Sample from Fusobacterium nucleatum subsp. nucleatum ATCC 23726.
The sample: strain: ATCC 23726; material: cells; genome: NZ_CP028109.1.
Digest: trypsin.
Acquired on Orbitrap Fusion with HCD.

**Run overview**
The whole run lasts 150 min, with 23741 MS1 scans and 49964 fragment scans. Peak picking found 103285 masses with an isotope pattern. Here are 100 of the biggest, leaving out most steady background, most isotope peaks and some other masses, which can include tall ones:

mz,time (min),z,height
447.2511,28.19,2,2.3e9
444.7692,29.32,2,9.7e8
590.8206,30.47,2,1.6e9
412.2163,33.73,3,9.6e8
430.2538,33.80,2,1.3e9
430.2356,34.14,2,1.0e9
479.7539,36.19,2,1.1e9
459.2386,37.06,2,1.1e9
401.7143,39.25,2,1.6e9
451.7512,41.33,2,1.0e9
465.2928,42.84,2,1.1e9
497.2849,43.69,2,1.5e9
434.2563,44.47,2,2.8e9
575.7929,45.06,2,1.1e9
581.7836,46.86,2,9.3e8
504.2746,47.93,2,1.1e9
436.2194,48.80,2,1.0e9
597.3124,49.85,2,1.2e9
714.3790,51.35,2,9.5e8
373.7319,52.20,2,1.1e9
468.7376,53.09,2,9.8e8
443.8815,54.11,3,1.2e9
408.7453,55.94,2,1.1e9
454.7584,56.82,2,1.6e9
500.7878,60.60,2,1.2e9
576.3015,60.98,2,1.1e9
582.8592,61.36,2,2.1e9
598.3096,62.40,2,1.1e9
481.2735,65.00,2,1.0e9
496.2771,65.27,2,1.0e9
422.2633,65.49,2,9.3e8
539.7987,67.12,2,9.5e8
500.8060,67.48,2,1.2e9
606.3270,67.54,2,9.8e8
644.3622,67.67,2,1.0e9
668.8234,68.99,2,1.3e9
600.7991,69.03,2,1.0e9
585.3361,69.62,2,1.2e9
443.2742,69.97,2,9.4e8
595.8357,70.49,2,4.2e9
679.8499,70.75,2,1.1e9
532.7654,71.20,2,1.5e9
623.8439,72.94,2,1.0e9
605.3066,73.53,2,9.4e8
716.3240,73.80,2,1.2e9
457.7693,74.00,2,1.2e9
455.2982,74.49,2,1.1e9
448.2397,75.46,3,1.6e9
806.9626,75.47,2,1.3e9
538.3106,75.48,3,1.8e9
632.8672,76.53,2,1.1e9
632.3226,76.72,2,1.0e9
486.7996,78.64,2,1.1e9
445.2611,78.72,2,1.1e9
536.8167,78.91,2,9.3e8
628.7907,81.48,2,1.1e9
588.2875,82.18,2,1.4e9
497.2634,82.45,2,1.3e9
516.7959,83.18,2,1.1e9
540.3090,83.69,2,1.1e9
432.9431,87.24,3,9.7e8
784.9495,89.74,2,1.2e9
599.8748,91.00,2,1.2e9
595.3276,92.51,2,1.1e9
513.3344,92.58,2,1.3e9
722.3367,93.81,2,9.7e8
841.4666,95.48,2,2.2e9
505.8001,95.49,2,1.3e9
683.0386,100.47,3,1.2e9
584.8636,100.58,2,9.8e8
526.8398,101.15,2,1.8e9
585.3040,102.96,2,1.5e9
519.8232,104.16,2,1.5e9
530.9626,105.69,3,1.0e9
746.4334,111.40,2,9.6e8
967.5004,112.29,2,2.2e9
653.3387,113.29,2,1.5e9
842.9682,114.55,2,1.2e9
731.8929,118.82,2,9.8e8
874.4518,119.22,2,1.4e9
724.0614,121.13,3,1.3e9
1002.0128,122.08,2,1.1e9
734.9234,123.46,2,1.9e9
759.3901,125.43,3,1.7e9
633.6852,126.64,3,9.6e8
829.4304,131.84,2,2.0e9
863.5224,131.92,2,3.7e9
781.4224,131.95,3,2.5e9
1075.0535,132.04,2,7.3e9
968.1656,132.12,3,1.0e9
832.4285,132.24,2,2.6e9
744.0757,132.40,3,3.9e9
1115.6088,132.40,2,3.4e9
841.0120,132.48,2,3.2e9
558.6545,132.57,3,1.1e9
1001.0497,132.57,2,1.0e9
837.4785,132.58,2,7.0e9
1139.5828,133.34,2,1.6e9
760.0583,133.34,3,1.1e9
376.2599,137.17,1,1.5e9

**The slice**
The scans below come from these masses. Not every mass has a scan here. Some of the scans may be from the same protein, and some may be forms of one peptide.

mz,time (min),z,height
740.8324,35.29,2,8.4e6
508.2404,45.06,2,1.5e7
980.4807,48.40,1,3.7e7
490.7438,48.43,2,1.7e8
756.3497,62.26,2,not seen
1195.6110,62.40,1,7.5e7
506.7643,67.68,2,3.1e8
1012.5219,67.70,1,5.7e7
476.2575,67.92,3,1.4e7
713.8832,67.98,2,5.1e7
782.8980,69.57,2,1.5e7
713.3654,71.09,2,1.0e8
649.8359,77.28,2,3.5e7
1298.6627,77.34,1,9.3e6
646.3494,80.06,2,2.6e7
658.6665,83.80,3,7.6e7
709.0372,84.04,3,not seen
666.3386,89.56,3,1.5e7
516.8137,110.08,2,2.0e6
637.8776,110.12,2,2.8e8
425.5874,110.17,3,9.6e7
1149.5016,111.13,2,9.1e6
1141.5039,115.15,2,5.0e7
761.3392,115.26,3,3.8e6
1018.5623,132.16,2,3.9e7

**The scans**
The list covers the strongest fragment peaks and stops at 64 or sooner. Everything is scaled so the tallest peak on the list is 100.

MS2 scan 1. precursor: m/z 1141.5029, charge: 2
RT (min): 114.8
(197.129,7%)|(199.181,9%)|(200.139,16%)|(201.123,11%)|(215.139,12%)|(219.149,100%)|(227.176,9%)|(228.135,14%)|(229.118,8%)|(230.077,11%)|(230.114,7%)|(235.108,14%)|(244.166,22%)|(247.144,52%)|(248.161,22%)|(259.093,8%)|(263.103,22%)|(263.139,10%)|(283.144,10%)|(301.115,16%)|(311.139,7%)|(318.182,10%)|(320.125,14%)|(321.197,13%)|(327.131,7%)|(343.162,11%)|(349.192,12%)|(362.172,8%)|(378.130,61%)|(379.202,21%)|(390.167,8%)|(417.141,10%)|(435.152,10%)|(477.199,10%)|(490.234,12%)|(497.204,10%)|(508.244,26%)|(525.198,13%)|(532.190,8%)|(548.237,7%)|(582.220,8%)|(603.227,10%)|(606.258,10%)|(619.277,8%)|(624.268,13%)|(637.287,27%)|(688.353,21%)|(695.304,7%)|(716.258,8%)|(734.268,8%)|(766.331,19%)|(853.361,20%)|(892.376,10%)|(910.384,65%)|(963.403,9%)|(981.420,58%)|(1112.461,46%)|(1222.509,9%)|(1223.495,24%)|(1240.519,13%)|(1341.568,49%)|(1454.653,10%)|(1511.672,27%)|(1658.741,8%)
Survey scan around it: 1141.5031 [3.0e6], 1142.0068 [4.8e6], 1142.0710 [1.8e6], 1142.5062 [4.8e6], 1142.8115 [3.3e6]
Plausible peptides:
1. FVFDDFGLTQMAGSEEEMTK (99%)
Annotation: 197.129 (int(LT-H2O)), 215.139 (int(LT)), 219.149 (a2), 230.114 (int(TQ)), 235.108 (int(FD-CO)), 247.144 (b2), 248.161 (y2), 259.093 (int(EE)), 263.103 (int(FD)), 318.182 (int(FGL)), 320.125 (int(DFG)), 362.172 (y3-NH3), 378.130 (int(FDD)), 379.202 (y3), 435.152 (int(DDFG)), 477.199 (int(VFDD)), 490.234 (y4-H2O), 508.244 (y4), 525.198 (int(FDDF)), 606.258 (b5-H2O), 619.277 (y5-H2O), 624.268 (b5), 637.287 (y5), 766.331 (y6), 853.361 (y7), 892.376 (y8-H2O), 910.384 (y8), 963.403 (y9-H2O), 981.420 (y9), 1112.461 (y10), 1222.509 (y11-H2O), 1223.495 (y11-NH3), 1240.519 (y11), 1341.568 (y12), 1454.653 (y13), 1511.672 (y14), 1658.741 (y15)

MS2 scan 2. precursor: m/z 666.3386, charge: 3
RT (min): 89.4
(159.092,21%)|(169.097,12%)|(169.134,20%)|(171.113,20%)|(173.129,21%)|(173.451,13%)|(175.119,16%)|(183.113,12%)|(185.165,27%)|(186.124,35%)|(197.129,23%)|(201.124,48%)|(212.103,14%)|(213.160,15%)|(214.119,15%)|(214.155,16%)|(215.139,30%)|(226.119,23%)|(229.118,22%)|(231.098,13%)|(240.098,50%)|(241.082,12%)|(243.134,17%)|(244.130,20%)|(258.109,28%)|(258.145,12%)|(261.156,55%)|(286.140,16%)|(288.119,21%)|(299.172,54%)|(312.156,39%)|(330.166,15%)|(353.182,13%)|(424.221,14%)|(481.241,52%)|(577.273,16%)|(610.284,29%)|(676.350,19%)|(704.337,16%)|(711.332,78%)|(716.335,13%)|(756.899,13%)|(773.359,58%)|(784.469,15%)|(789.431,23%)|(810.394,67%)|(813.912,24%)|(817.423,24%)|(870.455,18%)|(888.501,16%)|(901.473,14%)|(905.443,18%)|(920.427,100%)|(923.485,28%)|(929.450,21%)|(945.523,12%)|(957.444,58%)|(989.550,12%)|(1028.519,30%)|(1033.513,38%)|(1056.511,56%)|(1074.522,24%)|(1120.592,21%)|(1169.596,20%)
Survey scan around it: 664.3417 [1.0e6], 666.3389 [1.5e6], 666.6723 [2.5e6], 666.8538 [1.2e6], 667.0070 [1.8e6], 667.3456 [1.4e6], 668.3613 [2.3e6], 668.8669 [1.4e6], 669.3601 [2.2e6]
Plausible peptides:
1. EQLN[Deamidated]GREFVIVTEGYNK (90%)
Annotation: 240.098 (b2-H2O), 241.082 (b2-NH3), 244.130 (y2-NH3), 258.109 (b2), 261.156 (y2), 286.140 (int(LN[Deamidated]G)), 288.119 (int(TEG)), 312.156 (int(VTE-H2O)), 330.166 (int(VTE)), 353.182 (b3-H2O), 424.221 (y3), 481.241 (y4), 610.284 (y5), 711.332 (y6), 810.394 (y7), 813.912 (y14(2+)), 870.455 (y15(2+)), 923.485 (y8), 957.444 (b8-H2O), 1056.511 (b9-H2O), 1074.522 (b9), 1169.596 (b10-H2O)

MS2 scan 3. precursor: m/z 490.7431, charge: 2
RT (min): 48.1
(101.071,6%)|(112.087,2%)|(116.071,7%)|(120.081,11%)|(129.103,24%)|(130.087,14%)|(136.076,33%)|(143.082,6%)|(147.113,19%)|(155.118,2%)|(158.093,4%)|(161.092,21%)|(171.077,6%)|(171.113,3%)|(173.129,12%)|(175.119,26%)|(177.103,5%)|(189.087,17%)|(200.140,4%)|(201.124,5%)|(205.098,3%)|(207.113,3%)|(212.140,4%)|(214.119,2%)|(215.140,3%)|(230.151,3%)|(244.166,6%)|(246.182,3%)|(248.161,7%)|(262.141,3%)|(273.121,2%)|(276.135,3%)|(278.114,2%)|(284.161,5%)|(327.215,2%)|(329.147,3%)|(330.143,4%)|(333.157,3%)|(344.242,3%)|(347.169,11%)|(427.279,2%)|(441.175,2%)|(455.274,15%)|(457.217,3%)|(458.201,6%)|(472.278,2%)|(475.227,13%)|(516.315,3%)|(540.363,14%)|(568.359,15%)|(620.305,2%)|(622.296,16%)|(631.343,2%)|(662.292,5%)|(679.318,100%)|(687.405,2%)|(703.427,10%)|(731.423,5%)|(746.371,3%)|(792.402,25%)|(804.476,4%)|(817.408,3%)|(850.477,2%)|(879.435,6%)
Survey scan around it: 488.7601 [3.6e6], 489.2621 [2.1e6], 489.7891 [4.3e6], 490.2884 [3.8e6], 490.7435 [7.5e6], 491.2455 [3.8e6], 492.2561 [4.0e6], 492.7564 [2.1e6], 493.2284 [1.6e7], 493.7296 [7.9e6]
Plausible peptides:
1. TSIGFQGDR (99%)
Annotation: 101.071 (imm. Q), 112.087 (imm. R-NH3), 120.081 (imm. F), 158.093 (y1-NH3), 161.092 (a2), 171.077 (b2-H2O), 171.113 (int(IG)), 173.129 (int(SI-CO)), 175.119 (y1), 177.103 (int(GF-CO)), 189.087 (b2), 201.124 (int(SI)), 205.098 (int(GF)), 273.121 (y2-NH3), 276.135 (int(FQ)), 284.161 (b3-H2O), 330.143 (y3-NH3), 333.157 (int(GFQ)), 347.169 (y3), 457.217 (y4-H2O), 458.201 (y4-NH3), 475.227 (y4), 622.296 (y5), 662.292 (y6-NH3), 679.318 (y6), 792.402 (y7), 879.435 (y8)
Another precursor seems to contribute: RGLQLYTK (2+, m/z 489.79): 147.113 (y1), 248.161 (y2), 327.215 (b3), 455.274 (b4), 568.359 (b5), 731.423 (b6)

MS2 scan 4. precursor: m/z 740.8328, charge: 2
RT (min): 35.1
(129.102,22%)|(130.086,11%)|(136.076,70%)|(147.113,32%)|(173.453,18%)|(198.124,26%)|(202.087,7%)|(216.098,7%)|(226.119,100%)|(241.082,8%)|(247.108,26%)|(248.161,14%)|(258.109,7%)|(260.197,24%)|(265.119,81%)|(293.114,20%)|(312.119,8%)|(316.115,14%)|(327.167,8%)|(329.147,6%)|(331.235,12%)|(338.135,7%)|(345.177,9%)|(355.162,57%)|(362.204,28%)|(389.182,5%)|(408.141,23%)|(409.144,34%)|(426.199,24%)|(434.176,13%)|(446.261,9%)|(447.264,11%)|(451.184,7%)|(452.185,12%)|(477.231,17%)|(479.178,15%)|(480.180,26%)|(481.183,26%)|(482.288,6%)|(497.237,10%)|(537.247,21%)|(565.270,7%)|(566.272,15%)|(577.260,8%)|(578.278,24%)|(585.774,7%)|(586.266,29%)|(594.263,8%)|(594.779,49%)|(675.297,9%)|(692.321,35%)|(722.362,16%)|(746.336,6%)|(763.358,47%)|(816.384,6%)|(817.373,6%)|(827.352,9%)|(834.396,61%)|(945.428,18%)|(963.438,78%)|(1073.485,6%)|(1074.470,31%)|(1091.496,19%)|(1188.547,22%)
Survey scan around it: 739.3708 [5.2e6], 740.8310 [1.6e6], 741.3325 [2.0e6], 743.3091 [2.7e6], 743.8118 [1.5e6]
Plausible peptides:
1. EYPQEAANTDNTK (99%)
Annotation: 129.102 (y1-H2O), 130.086 (y1-NH3), 136.076 (imm. Y), 147.113 (y1), 198.124 (int(PQ-CO)), 216.098 (int(NT)), 226.119 (int(PQ)), 248.161 (y2), 258.109 (int(QE)), 265.119 (a2), 293.114 (b2), 329.147 (int(QEA)), 345.177 (y3-NH3), 355.162 (int(PQE)), 362.204 (y3), 389.182 (int(YPQ)), 426.199 (int(PQEA)), 477.231 (y4), 497.237 (int(PQEAA)), 537.247 (y10-H2O(2+)), 578.278 (y5), 585.774 (y11-H2O(2+)), 586.266 (y11-NH3(2+)), 594.779 (y11(2+)), 675.297 (y6-NH3), 692.321 (y6), 746.336 (y7-NH3), 763.358 (y7), 816.384 (y8-H2O), 817.373 (y8-NH3), 834.396 (y8), 945.428 (y9-H2O), 963.438 (y9), 1073.485 (y10-H2O), 1074.470 (y10-NH3), 1091.496 (y10), 1188.547 (y11)

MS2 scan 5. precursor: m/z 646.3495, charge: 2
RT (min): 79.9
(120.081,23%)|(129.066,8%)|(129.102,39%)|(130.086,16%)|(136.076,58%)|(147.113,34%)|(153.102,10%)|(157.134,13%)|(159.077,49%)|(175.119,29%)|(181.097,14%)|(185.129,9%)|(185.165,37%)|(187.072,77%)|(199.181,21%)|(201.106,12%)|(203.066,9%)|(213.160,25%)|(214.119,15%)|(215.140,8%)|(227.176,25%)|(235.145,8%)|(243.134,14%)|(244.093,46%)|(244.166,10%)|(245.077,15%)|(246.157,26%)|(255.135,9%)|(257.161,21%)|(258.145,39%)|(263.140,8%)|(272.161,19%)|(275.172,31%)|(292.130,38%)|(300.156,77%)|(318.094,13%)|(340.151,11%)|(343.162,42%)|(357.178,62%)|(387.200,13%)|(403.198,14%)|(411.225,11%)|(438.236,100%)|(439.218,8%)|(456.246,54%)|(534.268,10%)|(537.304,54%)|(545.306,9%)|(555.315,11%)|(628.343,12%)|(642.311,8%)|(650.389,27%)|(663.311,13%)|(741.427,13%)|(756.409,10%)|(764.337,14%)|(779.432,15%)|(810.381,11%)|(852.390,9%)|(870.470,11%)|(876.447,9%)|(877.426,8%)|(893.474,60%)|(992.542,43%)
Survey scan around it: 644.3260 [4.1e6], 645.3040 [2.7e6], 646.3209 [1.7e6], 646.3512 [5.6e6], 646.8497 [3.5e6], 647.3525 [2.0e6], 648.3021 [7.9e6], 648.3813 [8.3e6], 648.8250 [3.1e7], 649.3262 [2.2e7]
Plausible peptides:
1. DAIVNEIVYQK (99%)
Annotation: 129.102 (y1-H2O), 130.086 (y1-NH3), 136.076 (imm. Y), 147.113 (y1), 157.134 (int(AI-CO)), 159.077 (a2), 185.129 (int(AI)), 185.165 (int(IV-CO)), 187.072 (b2), 213.160 (int(IV)), 214.119 (int(VN)), 215.140 (int(EI-CO)), 235.145 (int(VY-CO)), 243.134 (int(EI)), 244.093 (int(NE)), 257.161 (y2-H2O), 258.145 (y2-NH3), 263.140 (int(VY)), 272.161 (a3), 275.172 (y2), 292.130 (int(YQ)), 300.156 (b3), 343.162 (int(VNE)), 357.178 (int(NEI)), 438.236 (y3), 456.246 (int(IVNE)), 537.304 (y4), 642.311 (b6), 650.389 (y5), 779.432 (y6), 876.447 (y7-NH3), 893.474 (y7), 992.542 (y8)

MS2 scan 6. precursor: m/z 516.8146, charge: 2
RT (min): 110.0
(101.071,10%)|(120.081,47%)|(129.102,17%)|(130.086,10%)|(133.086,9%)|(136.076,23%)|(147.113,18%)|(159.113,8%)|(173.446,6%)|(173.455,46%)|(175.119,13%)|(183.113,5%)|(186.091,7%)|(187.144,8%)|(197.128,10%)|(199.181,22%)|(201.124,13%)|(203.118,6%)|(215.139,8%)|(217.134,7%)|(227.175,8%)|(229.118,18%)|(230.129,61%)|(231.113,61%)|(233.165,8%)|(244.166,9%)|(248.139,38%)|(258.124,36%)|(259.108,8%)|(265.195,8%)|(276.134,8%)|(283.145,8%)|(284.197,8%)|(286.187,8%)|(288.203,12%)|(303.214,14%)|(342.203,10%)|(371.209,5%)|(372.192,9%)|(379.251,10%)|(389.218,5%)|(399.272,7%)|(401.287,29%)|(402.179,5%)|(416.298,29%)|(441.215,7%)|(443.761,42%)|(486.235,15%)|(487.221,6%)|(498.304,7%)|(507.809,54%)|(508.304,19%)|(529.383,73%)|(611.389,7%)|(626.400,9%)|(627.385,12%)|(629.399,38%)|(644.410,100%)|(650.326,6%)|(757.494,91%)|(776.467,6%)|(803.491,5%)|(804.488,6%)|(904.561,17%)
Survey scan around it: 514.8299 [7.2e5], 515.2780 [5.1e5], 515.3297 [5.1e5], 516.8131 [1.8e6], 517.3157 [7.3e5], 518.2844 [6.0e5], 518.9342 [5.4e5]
Plausible peptides:
1. QFLDLLRK (99%)
Annotation: 101.071 (a1), 120.081 (imm. F), 129.102 (y1-H2O), 130.086 (y1-NH3), 147.113 (y1), 199.181 (int(LL-CO)), 201.124 (int(LD-CO)), 227.175 (int(LL)), 229.118 (int(LD)), 248.139 (a2), 258.124 (b2-H2O), 259.108 (b2-NH3), 265.195 (y4(2+)), 276.134 (b2), 286.187 (y2-NH3), 303.214 (y2), 342.203 (int(LDL)), 371.209 (b3-H2O), 372.192 (b3-NH3), 379.251 (y6(2+)), 389.218 (b3), 399.272 (y3-NH3), 416.298 (y3), 443.761 (b7(2+)), 486.235 (b4-H2O), 487.221 (b4-NH3), 498.304 (int(DLLR)), 507.809 (prec-H2O(2+)), 508.304 (prec-NH3(2+)), 529.383 (y4), 626.400 (y5-H2O), 627.385 (y5-NH3), 644.410 (y5), 757.494 (y6), 904.561 (y7)

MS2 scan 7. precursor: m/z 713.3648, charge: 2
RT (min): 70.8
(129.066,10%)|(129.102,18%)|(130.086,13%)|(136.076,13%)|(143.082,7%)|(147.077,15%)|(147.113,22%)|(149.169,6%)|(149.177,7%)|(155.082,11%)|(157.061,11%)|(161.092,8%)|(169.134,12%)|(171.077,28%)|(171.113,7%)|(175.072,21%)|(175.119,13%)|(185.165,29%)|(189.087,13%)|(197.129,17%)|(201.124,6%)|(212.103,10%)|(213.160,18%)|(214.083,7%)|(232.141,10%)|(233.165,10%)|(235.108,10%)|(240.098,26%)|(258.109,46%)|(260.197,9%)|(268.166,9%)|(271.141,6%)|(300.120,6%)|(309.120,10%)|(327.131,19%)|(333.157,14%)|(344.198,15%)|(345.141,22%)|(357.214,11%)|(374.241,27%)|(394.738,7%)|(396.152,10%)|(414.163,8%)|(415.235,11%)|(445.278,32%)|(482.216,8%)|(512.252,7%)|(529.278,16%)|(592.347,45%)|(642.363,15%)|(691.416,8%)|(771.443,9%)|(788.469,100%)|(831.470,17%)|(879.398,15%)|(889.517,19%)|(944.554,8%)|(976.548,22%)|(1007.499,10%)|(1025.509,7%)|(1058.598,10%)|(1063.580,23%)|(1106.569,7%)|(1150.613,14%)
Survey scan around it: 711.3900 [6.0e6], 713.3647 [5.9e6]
Plausible peptides:
1. SSTSSSTPVFANLK (99%)
Annotation: 129.102 (y1-H2O), 130.086 (y1-NH3), 147.077 (a2), 147.113 (y1), 157.061 (b2-H2O), 161.092 (int(ST-CO)), 169.134 (int(PV-CO)), 171.077 (int(ST-H2O)), 175.072 (b2), 189.087 (int(ST)), 197.129 (int(PV)), 258.109 (b3-H2O), 260.197 (y2), 333.157 (int(FAN)), 344.198 (int(PVF)), 345.141 (b4-H2O), 357.214 (y3-NH3), 374.241 (y3), 394.738 (y7(2+)), 415.235 (int(PVFA)), 445.278 (y4), 529.278 (int(PVFAN)), 592.347 (y5), 642.363 (int(PVFANL)), 691.416 (y6), 771.443 (y7-NH3), 788.469 (y7), 889.517 (y8), 976.548 (y9), 1063.580 (y10), 1150.613 (y11)

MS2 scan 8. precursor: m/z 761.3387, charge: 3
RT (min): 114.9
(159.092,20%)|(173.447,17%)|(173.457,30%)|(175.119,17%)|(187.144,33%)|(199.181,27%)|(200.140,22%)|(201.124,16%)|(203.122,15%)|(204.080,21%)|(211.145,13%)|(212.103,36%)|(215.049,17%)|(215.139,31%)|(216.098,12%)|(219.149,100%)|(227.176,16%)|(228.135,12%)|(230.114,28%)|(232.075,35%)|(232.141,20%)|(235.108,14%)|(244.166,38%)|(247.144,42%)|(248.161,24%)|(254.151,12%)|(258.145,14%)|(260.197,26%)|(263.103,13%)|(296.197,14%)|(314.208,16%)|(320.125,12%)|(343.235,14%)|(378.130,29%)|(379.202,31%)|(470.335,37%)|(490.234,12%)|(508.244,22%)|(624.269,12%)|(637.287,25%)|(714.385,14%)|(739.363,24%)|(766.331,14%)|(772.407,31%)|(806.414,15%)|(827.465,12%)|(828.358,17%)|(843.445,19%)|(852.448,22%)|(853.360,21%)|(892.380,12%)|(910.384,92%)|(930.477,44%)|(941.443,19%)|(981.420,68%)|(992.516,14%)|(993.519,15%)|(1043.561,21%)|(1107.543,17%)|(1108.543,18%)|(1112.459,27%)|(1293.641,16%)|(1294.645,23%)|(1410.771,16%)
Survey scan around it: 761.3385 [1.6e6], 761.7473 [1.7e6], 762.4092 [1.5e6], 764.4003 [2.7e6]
Same neutral mass as scan 1, in a different charge state and at about the same time. The peaks in common include that scan's y3, y4, y5, y6, y7, y8, y9 and y10.
Plausible peptides:
1. FVFDDFGLTQMAGSEEEMTK (99%)
Annotation: 216.098 (int(AGS)), 219.149 (a2), 247.144 (b2), 248.161 (y2), 320.125 (int(DFG)), 378.130 (int(FDD)), 379.202 (y3), 490.234 (y4-H2O), 508.244 (y4), 624.269 (b5), 637.287 (y5), 766.331 (y6), 828.358 (b7), 853.360 (y7), 892.380 (y8-H2O), 910.384 (y8), 941.443 (b8), 981.420 (y9), 1112.459 (y10)

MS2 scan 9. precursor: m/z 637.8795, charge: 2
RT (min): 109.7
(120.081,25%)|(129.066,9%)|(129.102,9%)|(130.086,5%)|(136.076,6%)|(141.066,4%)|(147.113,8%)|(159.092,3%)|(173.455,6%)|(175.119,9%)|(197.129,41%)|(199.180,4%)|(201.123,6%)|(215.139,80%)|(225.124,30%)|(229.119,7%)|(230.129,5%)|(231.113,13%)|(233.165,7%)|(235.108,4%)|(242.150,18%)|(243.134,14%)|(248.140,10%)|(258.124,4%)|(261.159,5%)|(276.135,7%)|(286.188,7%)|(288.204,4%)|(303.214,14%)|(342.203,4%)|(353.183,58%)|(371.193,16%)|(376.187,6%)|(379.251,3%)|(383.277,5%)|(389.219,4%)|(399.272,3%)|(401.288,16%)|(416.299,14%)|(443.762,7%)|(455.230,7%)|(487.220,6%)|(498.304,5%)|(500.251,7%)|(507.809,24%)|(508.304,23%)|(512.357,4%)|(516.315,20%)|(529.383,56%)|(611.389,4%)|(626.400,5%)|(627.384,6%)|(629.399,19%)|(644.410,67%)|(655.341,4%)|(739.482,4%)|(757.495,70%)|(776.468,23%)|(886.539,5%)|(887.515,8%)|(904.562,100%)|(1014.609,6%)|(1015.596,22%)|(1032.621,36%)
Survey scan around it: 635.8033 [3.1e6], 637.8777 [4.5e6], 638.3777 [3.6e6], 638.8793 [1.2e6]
Compared with scan 6, this peptide measures about 242.13 Da heavier. Recurring here: that scan's y1, y2, y3, y4, y5, y6, y6(2+) and y7.
Plausible peptides:
1. ELQFLDLLRK (99%)
Annotation: 120.081 (imm. F), 129.102 (y1-H2O), 130.086 (y1-NH3), 147.113 (y1), 201.123 (int(LD-CO)), 215.139 (a2), 225.124 (b2-H2O), 229.119 (int(LD)), 233.165 (int(FL-CO)), 242.150 (int(LQ)), 243.134 (b2), 248.140 (int(QF-CO)), 261.159 (int(FL)), 276.135 (int(QF)), 286.188 (y2-NH3), 303.214 (y2), 342.203 (int(LDL)), 353.183 (b3-H2O), 371.193 (b3), 376.187 (int(FLD)), 379.251 (y6(2+)), 383.277 (int(LLR)), 389.219 (int(LQF)), 399.272 (y3-NH3), 416.299 (y3), 498.304 (int(DLLR)), 500.251 (b4-H2O), 507.809 (y8-H2O(2+)), 508.304 (y8-NH3(2+)), 512.357 (y4-NH3), 529.383 (y4), 626.400 (y5-H2O), 627.384 (y5-NH3), 644.410 (y5), 739.482 (y6-H2O), 757.495 (y6), 904.562 (y7), 1014.609 (y8-H2O), 1015.596 (y8-NH3), 1032.621 (y8)

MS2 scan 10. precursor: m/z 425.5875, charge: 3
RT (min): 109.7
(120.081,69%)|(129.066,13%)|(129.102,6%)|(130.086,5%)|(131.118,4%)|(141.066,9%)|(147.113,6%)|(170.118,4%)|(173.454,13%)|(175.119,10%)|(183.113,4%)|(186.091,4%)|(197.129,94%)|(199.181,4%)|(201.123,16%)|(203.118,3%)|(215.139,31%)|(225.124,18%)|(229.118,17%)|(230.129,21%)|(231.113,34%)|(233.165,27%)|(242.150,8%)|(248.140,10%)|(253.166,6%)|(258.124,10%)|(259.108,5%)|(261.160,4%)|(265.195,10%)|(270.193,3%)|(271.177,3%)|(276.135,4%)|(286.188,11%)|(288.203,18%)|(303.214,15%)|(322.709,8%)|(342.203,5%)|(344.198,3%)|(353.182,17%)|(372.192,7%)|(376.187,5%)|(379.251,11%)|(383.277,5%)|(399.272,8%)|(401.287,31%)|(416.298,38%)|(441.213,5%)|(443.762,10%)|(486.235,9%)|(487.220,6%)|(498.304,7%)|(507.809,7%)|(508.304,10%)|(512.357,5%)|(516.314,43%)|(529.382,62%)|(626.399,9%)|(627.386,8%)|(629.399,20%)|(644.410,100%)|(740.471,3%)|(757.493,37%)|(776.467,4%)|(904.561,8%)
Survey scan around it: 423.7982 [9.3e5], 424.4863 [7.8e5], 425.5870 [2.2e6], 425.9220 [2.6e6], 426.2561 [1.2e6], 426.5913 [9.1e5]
Same neutral mass as scan 9, in a different charge state and at about the same time. Recurring here: scan 9's y1, y2, y3, y4, y5, y6, y6(2+) and y7.
Plausible peptides:
1. ELQFLDLLRK (99%)
Annotation: 120.081 (imm. F), 129.102 (y1-H2O), 130.086 (y1-NH3), 147.113 (y1), 201.123 (int(LD-CO)), 215.139 (a2), 225.124 (b2-H2O), 229.118 (int(LD)), 233.165 (int(FL-CO)), 242.150 (int(LQ)), 248.140 (int(QF-CO)), 261.160 (int(FL)), 265.195 (y4(2+)), 270.193 (int(LR)), 276.135 (int(QF)), 286.188 (y2-NH3), 303.214 (y2), 322.709 (y5(2+)), 342.203 (int(LDL)), 353.182 (b3-H2O), 376.187 (int(FLD)), 379.251 (y6(2+)), 383.277 (int(LLR)), 399.272 (y3-NH3), 416.298 (y3), 498.304 (int(DLLR)), 507.809 (y8-H2O(2+)), 508.304 (y8-NH3(2+)), 512.357 (y4-NH3), 529.382 (y4), 626.399 (y5-H2O), 627.386 (y5-NH3), 644.410 (y5), 740.471 (y6-NH3), 757.493 (y6), 904.561 (y7)

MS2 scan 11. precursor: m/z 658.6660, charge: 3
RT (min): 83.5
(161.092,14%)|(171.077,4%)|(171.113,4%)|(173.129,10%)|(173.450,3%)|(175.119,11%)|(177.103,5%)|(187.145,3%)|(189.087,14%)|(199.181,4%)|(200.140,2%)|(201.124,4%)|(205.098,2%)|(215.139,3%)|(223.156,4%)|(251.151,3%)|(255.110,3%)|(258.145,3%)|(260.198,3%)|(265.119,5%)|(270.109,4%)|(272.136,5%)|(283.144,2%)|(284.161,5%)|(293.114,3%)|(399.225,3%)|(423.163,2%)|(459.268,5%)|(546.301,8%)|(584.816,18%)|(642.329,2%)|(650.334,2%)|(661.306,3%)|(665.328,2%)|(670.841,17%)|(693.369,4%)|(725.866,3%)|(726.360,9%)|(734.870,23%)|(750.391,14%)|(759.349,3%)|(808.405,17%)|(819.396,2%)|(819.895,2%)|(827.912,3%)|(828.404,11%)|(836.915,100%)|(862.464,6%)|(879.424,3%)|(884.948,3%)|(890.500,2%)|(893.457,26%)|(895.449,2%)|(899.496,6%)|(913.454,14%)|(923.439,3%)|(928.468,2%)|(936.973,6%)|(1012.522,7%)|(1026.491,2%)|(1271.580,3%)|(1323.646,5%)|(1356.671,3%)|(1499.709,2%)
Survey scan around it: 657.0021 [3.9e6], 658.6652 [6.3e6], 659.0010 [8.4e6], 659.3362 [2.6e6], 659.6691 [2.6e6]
Plausible peptides:
1. TSIGFQGDRVYGFSGINR (99%)
Annotation: 161.092 (a2), 171.077 (b2-H2O), 171.113 (int(IG)), 173.129 (int(SI-CO)), 175.119 (y1), 177.103 (int(GF-CO)), 189.087 (b2), 201.124 (int(SI)), 205.098 (int(GF)), 258.145 (int(SIG)), 272.136 (y2-NH3), 284.161 (b3-H2O), 459.268 (y4), 546.301 (y5), 584.816 (y10(2+)), 642.329 (y11(2+)), 670.841 (y12(2+)), 693.369 (y6), 725.866 (y13-H2O(2+)), 726.360 (y13-NH3(2+)), 734.870 (y13(2+)), 750.391 (y7), 808.405 (y14(2+)), 827.912 (y15-H2O(2+)), 828.404 (y15-NH3(2+)), 836.915 (y15(2+)), 884.948 (y16-NH3(2+)), 893.457 (y16(2+)), 895.449 (y8-H2O), 913.454 (y8), 928.468 (y17-NH3(2+)), 936.973 (y17(2+)), 1012.522 (y9), 1323.646 (y12-NH3)

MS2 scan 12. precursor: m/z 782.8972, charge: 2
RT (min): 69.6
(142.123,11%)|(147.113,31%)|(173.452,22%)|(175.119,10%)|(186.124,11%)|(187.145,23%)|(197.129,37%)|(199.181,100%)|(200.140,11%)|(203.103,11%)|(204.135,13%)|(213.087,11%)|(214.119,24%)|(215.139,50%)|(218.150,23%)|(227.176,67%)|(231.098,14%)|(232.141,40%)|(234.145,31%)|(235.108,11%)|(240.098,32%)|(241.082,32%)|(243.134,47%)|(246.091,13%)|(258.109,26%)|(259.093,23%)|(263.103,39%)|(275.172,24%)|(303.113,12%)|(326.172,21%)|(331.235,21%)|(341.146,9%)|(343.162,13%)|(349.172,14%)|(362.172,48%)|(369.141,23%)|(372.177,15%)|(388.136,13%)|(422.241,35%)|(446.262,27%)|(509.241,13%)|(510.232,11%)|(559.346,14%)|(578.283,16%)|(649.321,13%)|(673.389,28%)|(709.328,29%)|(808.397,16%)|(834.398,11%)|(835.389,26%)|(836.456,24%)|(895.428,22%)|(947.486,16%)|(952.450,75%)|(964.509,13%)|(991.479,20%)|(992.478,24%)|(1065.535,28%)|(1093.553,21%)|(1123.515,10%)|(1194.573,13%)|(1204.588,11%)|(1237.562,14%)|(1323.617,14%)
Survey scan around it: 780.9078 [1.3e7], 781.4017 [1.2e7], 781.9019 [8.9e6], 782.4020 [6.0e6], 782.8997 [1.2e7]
Plausible peptides:
1. LTEQEQYNLDLAK (99%)
Annotation: 147.113 (y1), 187.145 (a2), 197.129 (b2-H2O), 200.140 (y2-H2O), 215.139 (b2), 218.150 (y2), 326.172 (b3-H2O), 331.235 (y3), 343.162 (int(NLD)), 446.262 (y4), 559.346 (y5), 673.389 (y6), 836.456 (y7), 947.486 (y8-NH3), 964.509 (y8), 1093.553 (y9), 1204.588 (y10-NH3)

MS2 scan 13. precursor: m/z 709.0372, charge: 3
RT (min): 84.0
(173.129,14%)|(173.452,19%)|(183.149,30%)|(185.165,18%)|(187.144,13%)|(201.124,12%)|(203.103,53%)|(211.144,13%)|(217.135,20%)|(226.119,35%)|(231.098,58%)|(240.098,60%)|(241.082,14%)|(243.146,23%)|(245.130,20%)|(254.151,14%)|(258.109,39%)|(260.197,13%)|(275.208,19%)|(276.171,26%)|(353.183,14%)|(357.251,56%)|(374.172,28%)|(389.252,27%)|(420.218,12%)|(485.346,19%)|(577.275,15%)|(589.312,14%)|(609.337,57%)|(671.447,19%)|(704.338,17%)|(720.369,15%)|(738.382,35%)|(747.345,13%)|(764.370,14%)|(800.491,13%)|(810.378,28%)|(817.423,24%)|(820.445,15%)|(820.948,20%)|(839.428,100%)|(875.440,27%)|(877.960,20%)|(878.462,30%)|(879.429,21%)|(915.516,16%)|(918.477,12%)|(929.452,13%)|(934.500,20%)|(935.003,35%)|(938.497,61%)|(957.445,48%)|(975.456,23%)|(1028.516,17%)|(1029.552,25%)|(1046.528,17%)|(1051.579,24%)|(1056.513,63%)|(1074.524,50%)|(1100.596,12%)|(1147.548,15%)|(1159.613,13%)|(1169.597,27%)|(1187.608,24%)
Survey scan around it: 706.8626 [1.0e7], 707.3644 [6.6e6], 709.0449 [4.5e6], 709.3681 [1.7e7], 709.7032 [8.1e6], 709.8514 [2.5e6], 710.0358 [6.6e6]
Compared with scan 2, this peptide measures about 128.10 Da heavier. Recurring here: that scan's b2 and b9. Shifted by that mass: that scan's y2 to 389.252 (y3 here), y4 to 609.337 (y5 here), y5 to 738.382 (y6 here), y6 to 839.428 (y7 here), y7 to 938.497 (y8 here).
Plausible peptides:
1. EQLN[Deamidated]GREFVIVTEGYNKK (90%)
Annotation: 173.129 (int(VT-CO)), 201.124 (int(VT)), 203.103 (int(TE-CO)), 231.098 (int(TE)), 240.098 (b2-H2O), 241.082 (b2-NH3), 243.146 (int(NK)), 258.109 (b2), 275.208 (y2), 353.183 (b3-H2O), 389.252 (y3), 420.218 (y7(2+)), 609.337 (y5), 720.369 (y6-H2O), 738.382 (y6), 810.378 (b7-H2O), 820.445 (y14(2+)), 820.948 (y14(2+) iso1), 839.428 (y7), 877.960 (y15(2+)), 878.462 (y15(2+) iso1), 934.500 (y16(2+)), 935.003 (y16(2+) iso1), 938.497 (y8), 957.445 (b8-H2O), 975.456 (b8), 1046.528 (a9), 1051.579 (y9), 1056.513 (b9-H2O), 1074.524 (b9), 1159.613 (a10), 1169.597 (b10-H2O), 1187.608 (b10)

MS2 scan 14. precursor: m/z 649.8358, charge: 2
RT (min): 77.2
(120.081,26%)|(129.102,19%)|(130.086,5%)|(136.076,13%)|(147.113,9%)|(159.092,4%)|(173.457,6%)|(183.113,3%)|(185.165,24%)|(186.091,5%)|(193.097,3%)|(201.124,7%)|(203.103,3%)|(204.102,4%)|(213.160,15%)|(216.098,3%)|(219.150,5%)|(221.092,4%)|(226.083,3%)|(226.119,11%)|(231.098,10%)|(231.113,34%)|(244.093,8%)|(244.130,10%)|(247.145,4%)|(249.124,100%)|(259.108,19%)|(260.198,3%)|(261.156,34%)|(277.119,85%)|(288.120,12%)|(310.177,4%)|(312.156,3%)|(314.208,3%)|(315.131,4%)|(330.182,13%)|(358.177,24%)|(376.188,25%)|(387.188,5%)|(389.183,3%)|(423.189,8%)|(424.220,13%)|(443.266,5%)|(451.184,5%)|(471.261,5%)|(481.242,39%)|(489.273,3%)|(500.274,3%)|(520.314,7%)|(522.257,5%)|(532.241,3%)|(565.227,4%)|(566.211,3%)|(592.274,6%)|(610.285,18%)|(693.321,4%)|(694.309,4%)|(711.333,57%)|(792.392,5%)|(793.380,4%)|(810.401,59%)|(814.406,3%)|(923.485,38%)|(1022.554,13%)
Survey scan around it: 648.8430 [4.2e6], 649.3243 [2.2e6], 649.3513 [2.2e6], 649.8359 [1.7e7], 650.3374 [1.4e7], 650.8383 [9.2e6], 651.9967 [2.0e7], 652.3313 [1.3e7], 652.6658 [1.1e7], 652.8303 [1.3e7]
Against scan 2, the neutral mass is about 698.34 Da lighter. The peaks in common include scan 2's y2, y3, y4, y5, y6, y7 and y8. Shifted by that mass: that scan's b9 to 376.188 (b3 here).
Plausible peptides:
1. EFVIVTEGYNK (99%)
Annotation: 120.081 (imm. F), 129.102 (y1-H2O), 130.086 (y1-NH3), 136.076 (imm. Y), 147.113 (y1), 183.113 (int(VT-H2O)), 185.165 (int(VI-CO)), 193.097 (int(GY-CO)), 201.124 (int(VT)), 203.103 (int(TE-CO)), 213.160 (int(VI)), 219.150 (int(FV-CO)), 221.092 (int(GY)), 231.098 (int(TE)), 244.130 (y2-NH3), 247.145 (int(FV)), 249.124 (a2), 259.108 (b2-H2O), 261.156 (y2), 277.119 (b2), 288.120 (int(TEG)), 314.208 (int(IVT)), 358.177 (b3-H2O), 376.188 (b3), 387.188 (int(VTEG)), 424.220 (y3), 451.184 (int(TEGY)), 471.261 (b4-H2O), 481.242 (y4), 489.273 (b4), 592.274 (y5-H2O), 610.285 (y5), 693.321 (y6-H2O), 694.309 (y6-NH3), 711.333 (y6), 792.392 (y7-H2O), 793.380 (y7-NH3), 810.401 (y7), 923.485 (y8), 1022.554 (y9)

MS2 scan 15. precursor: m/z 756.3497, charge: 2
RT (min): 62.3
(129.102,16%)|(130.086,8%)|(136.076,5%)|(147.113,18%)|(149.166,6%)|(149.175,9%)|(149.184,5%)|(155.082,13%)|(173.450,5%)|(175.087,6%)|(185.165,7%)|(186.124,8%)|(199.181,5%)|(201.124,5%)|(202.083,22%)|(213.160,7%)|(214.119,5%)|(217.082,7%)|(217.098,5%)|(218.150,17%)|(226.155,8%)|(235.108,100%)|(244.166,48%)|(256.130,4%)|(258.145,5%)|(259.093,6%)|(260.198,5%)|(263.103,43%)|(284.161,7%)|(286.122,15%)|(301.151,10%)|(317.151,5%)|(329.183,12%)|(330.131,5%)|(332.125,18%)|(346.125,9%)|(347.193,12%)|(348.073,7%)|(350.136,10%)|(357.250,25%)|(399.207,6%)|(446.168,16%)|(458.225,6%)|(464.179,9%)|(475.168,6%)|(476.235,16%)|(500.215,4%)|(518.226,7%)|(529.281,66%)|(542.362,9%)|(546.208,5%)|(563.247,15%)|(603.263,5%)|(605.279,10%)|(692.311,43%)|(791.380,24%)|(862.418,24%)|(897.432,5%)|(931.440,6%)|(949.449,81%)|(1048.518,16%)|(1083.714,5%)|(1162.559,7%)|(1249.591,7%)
Plausible peptides:
1. DFSNVSAVSEEEAK (99%)
Annotation: 129.102 (y1-H2O), 130.086 (y1-NH3), 147.113 (y1), 186.124 (int(NV-CO)), 201.124 (y2-NH3), 202.083 (int(SN)), 214.119 (int(NV)), 217.082 (int(SE)), 218.150 (y2), 235.108 (a2), 258.145 (int(VSA)), 259.093 (int(EE)), 263.103 (b2), 301.151 (int(SNV)), 329.183 (y3-H2O), 330.131 (int(EEA)), 332.125 (b3-H2O), 346.125 (int(SEE)), 347.193 (y3), 350.136 (b3), 446.168 (b4-H2O), 458.225 (y4-H2O), 464.179 (b4), 475.168 (int(SEEE)), 476.235 (y4), 563.247 (b5), 605.279 (y5), 692.311 (y6), 791.380 (y7), 862.418 (y8), 931.440 (y9-H2O), 949.449 (y9), 1048.518 (y10), 1162.559 (y11), 1249.591 (y12)

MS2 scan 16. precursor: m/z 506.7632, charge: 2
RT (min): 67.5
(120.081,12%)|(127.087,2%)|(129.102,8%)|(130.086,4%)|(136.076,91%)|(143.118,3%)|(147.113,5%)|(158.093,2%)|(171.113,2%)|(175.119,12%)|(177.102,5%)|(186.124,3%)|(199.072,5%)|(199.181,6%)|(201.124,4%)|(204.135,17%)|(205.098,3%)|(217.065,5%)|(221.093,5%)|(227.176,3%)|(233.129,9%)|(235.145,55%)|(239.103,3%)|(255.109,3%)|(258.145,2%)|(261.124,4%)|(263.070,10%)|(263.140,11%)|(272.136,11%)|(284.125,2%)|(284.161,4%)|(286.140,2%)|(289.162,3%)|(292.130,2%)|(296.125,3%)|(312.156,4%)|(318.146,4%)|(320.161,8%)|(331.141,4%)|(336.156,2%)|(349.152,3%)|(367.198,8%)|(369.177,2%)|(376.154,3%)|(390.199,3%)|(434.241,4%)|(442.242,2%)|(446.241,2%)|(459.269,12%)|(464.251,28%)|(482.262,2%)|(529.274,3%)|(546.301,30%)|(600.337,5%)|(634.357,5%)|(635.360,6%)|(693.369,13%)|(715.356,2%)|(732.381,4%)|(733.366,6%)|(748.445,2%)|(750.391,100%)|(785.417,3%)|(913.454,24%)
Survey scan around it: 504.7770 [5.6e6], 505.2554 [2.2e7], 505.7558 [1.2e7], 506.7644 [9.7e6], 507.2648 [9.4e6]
Relative to scan 11, this peptide measures about 961.46 Da lighter. Recurring here: that scan's y1, y4, y5, y6, y7 and y8.
Plausible peptides:
1. VYGFSGINR (99%)
Annotation: 120.081 (imm. F), 136.076 (imm. Y), 143.118 (int(GI-CO)), 158.093 (y1-NH3), 171.113 (int(GI)), 175.119 (y1), 177.102 (int(GF-CO)), 205.098 (int(GF)), 221.093 (int(YG)), 235.145 (a2), 258.145 (int(SGI)), 263.140 (b2), 272.136 (y2-NH3), 289.162 (y2), 292.130 (int(GFS)), 320.161 (b3), 349.152 (int(GFSG)), 442.242 (y4-NH3), 459.269 (y4), 529.274 (y5-NH3), 546.301 (y5), 693.369 (y6), 732.381 (y7-H2O), 733.366 (y7-NH3), 750.391 (y7), 913.454 (y8)
Another precursor seems to contribute: M[Oxidation]DLGLPYGK (2+, m/z 505.25): 147.113 (y1), 204.135 (y2), 263.070 (b2), 367.198 (y3), 376.154 (b3), 464.251 (y4), 634.357 (y6)

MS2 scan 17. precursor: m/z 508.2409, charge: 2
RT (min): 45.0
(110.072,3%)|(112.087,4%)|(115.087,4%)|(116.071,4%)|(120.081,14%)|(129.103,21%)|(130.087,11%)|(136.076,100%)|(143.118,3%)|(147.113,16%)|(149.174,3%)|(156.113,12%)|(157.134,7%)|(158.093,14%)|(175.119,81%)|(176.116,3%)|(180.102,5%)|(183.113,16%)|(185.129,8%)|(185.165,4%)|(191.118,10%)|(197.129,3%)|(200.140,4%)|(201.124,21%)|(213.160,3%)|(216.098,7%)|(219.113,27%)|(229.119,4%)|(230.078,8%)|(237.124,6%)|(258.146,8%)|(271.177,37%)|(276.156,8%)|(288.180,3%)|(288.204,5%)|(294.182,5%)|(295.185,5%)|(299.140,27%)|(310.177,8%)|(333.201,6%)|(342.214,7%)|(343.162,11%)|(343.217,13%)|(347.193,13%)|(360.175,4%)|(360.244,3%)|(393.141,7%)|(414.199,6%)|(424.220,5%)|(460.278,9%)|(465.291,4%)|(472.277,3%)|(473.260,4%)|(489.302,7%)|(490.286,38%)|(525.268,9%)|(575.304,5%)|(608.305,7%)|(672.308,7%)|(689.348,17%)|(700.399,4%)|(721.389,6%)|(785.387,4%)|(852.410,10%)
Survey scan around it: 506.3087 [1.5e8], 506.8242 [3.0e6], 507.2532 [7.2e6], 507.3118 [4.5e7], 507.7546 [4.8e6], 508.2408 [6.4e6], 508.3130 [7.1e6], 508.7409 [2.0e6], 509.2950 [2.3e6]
Plausible peptides:
1. YYNDLAEK (99%)
Annotation: 129.103 (y1-H2O), 130.087 (y1-NH3), 136.076 (imm. Y), 147.113 (y1), 258.146 (y2-H2O), 276.156 (y2), 299.140 (a2), 343.162 (int(NDL)), 347.193 (y3), 393.141 (int(YND)), 414.199 (int(NDLA)), 460.278 (y4), 575.304 (y5), 689.348 (y6), 852.410 (y7)

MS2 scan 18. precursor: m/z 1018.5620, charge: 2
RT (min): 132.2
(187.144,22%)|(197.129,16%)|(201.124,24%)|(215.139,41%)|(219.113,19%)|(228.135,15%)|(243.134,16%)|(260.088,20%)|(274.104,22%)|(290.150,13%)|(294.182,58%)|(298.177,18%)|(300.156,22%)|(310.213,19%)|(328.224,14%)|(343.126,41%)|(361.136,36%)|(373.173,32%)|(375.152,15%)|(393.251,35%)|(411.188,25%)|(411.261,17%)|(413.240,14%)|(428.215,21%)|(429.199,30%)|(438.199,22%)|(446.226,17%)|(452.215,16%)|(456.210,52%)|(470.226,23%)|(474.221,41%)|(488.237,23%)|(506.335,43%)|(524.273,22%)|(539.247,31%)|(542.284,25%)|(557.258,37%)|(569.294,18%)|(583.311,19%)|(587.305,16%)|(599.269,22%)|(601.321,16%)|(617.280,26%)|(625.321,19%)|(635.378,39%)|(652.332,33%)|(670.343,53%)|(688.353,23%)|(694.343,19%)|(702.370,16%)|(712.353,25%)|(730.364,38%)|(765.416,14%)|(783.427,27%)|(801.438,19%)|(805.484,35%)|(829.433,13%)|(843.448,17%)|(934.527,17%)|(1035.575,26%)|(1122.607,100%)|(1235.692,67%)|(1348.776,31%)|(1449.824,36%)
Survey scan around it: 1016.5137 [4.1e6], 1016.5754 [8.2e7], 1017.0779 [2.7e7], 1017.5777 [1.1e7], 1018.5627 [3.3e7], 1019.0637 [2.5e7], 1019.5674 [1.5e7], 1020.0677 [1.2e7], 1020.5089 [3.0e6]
Plausible peptides:
1. LSGDTLTLISTEGIELVFK (99%)
Annotation: 187.144 (int(TL-CO)), 197.129 (int(TL-H2O)), 201.124 (b2), 215.139 (int(TL)), 243.134 (int(IE)), 260.088 (int(SGD)), 274.104 (int(GDT)), 294.182 (y2), 300.156 (int(EGI)), 310.213 (int(LTL-H2O)), 328.224 (int(LTL)), 361.136 (int(SGDT)), 373.173 (b4), 375.152 (int(STEG)), 393.251 (y3), 413.240 (int(GIEL)), 429.199 (int(EGIE)), 446.226 (a5), 456.210 (b5-H2O), 474.221 (b5), 506.335 (y4), 569.294 (b6-H2O), 587.305 (b6), 635.378 (y5), 670.343 (b7-H2O), 688.353 (b7), 783.427 (b8-H2O), 801.438 (b8), 805.484 (y7), 934.527 (y8), 1035.575 (y9), 1122.607 (y10), 1235.692 (y11), 1348.776 (y12), 1449.824 (y13)

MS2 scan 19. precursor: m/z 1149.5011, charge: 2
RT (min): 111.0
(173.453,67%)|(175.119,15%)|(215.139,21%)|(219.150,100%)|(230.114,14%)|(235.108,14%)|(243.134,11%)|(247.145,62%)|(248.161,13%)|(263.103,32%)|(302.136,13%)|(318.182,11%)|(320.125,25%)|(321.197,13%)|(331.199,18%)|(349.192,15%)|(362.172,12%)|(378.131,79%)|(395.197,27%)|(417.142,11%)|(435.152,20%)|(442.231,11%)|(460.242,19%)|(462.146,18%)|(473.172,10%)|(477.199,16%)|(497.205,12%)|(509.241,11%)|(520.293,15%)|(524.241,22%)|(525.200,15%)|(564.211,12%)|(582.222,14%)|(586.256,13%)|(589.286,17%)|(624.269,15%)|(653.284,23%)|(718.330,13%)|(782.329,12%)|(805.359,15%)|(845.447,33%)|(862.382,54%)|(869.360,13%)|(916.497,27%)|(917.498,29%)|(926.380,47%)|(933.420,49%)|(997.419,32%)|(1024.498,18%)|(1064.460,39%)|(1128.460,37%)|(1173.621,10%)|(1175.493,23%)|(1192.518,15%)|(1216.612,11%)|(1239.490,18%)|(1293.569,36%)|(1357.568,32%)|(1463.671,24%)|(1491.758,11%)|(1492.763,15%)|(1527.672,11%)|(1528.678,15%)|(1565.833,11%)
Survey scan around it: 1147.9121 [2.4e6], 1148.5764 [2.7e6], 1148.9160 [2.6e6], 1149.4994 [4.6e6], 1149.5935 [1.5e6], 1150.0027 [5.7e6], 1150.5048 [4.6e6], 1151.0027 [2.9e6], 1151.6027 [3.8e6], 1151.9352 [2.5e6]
Relative to scan 8, this peptide measures about 15.99 Da heavier. Shared peaks include scan 8's b2, b5 and y2. Shifted by that mass: that scan's y3 to 395.197, y4 to 524.241, y5 to 653.284, y6 to 782.329, y7 to 869.360.
Plausible peptides:
1. FVFDDFGLTQMAGSEEEM[Oxidation]TK (99%)
Annotation: 219.150 (a2), 247.145 (b2), 248.161 (y2), 318.182 (int(FGL)), 320.125 (int(DFG)), 331.199 (y3-CH4SO), 362.172 (int(VFD)), 378.131 (int(FDD)), 395.197 (y3), 435.152 (int(DDFG)), 460.242 (y4-CH4SO), 477.199 (int(VFDD)), 509.241 (b4), 524.241 (y4), 525.200 (int(FDDF)), 589.286 (y5-CH4SO), 624.269 (b5), 653.284 (y5), 718.330 (y6-CH4SO), 782.329 (y6), 805.359 (y7-CH4SO), 862.382 (y8-CH4SO), 869.360 (y7), 926.380 (y8), 933.420 (y9-CH4SO), 997.419 (y9), 1064.460 (y10-CH4SO), 1128.460 (y10), 1192.518 (y11-CH4SO), 1239.490 (y11-NH3), 1293.569 (y12-CH4SO), 1357.568 (y12), 1463.671 (y14-CH4SO), 1527.672 (y14), 1528.678 (y14 iso1)

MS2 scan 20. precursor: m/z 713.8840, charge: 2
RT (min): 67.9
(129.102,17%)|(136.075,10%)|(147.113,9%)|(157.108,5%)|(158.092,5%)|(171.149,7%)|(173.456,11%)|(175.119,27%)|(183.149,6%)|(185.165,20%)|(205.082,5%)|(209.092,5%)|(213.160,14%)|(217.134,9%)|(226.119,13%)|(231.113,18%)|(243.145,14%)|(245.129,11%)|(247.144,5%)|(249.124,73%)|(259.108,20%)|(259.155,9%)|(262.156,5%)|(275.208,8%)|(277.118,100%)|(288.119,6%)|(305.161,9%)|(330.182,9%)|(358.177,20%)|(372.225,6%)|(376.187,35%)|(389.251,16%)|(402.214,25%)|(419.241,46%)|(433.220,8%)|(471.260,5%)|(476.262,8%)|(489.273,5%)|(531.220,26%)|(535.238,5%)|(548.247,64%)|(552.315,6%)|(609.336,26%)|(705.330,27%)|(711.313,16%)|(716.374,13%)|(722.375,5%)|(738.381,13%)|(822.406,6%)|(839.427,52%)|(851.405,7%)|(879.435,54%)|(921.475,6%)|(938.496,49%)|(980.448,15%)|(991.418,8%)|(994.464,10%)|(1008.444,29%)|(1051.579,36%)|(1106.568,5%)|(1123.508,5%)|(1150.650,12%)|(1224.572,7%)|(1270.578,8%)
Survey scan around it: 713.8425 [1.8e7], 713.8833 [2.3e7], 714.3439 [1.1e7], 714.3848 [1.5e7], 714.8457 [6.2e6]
Against scan 14, this peptide measures about 128.10 Da heavier. Recurring here: that scan's b2, b3, b4 and y1. Shifted by that mass: that scan's y2 to 389.251 (y3 here), y3 to 552.315 (y4 here), y4 to 609.336 (y5 here), y5 to 738.381 (y6 here), y6 to 839.427 (y7 here).
Plausible peptides:
1. EFVIVTEGYNKK (99%)
Annotation: 129.102 (y1-H2O), 136.075 (imm. Y), 147.113 (y1), 185.165 (int(VI-CO)), 213.160 (int(VI)), 243.145 (int(NK)), 247.144 (int(FV)), 249.124 (a2), 259.108 (b2-H2O), 275.208 (y2), 277.118 (b2), 288.119 (int(TEG)), 358.177 (b3-H2O), 372.225 (y3-NH3), 376.187 (b3), 389.251 (y3), 471.260 (b4-H2O), 489.273 (b4), 552.315 (y4), 609.336 (y5), 738.381 (y6), 822.406 (y7-NH3), 839.427 (y7), 921.475 (y8-NH3), 938.496 (y8), 1051.579 (y9), 1150.650 (y10)
Another precursor seems to contribute: RFEDYPAEPFR (2+, m/z 713.84): 175.119 (y1), 419.241 (y3), 433.220 (b3), 548.247 (b4), 711.313 (b5), 716.374 (y6), 879.435 (y7), 994.464 (y8), 1008.444 (b8), 1123.508 (y9), 1270.578 (y10)

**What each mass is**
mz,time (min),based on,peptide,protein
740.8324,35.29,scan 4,EYPQEAANTDNTK,Lipoprotein (D5RB64)
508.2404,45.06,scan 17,YYNDLAEK,Lipoprotein (D5RB64)
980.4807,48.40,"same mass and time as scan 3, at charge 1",TSIGFQGDR,META domain protein (D5REF7)
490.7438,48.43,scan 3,TSIGFQGDR,META domain protein (D5REF7)
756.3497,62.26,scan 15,DFSNVSAVSEEEAK,Lipoprotein (D5RB64)
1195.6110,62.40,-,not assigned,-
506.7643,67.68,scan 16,VYGFSGINR,META domain protein (D5REF7)
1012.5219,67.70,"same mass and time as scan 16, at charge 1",VYGFSGINR,META domain protein (D5REF7)
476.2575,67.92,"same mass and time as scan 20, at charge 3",EFVIVTEGYNKK,META domain protein (D5REF7)
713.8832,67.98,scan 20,EFVIVTEGYNKK,META domain protein (D5REF7)
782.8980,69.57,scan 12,LTEQEQYNLDLAK,Lipoprotein (D5RB64)
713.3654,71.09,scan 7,SSTSSSTPVFANLK,META domain protein (D5REF7)
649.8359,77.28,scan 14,EFVIVTEGYNK,META domain protein (D5REF7)
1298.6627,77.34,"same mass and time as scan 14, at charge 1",EFVIVTEGYNK,META domain protein (D5REF7)
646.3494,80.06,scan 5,DAIVNEIVYQK,Lipoprotein (D5RB64)
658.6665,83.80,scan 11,TSIGFQGDRVYGFSGINR,META domain protein (D5REF7)
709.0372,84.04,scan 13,EQLN[Deamidated]GREFVIVTEGYNKK,META domain protein (D5REF7)
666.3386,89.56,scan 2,EQLN[Deamidated]GREFVIVTEGYNK,META domain protein (D5REF7)
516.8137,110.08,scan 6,QFLDLLRK,META domain protein (D5REF7)
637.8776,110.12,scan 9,ELQFLDLLRK,META domain protein (D5REF7)
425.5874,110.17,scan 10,ELQFLDLLRK,META domain protein (D5REF7)
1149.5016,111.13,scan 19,FVFDDFGLTQMAGSEEEM[Oxidation]TK,META domain protein (D5REF7)
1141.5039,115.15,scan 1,FVFDDFGLTQMAGSEEEMTK,META domain protein (D5REF7)
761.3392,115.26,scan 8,FVFDDFGLTQMAGSEEEMTK,META domain protein (D5REF7)
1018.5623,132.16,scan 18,LSGDTLTLISTEGIELVFK,META domain protein (D5REF7)

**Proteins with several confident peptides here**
- Scans 1, 2, 3, 6, 7, 8, 9, 10, 11, 13, 14, 16, 18, 19 and 20: 12 peptides of META domain protein (HMPREF0397_1592, D5REF7). These scans cover residues 32-81, 93-122 and 128-146 of its 149 residues.
- Scans 4, 5, 12, 15 and 17: 5 peptides of Lipoprotein (HMPREF0397_0449, D5RB64). These scans cover residues 82-94, 110-123, 143-153, 161-168 and 178-190 of its 196 residues.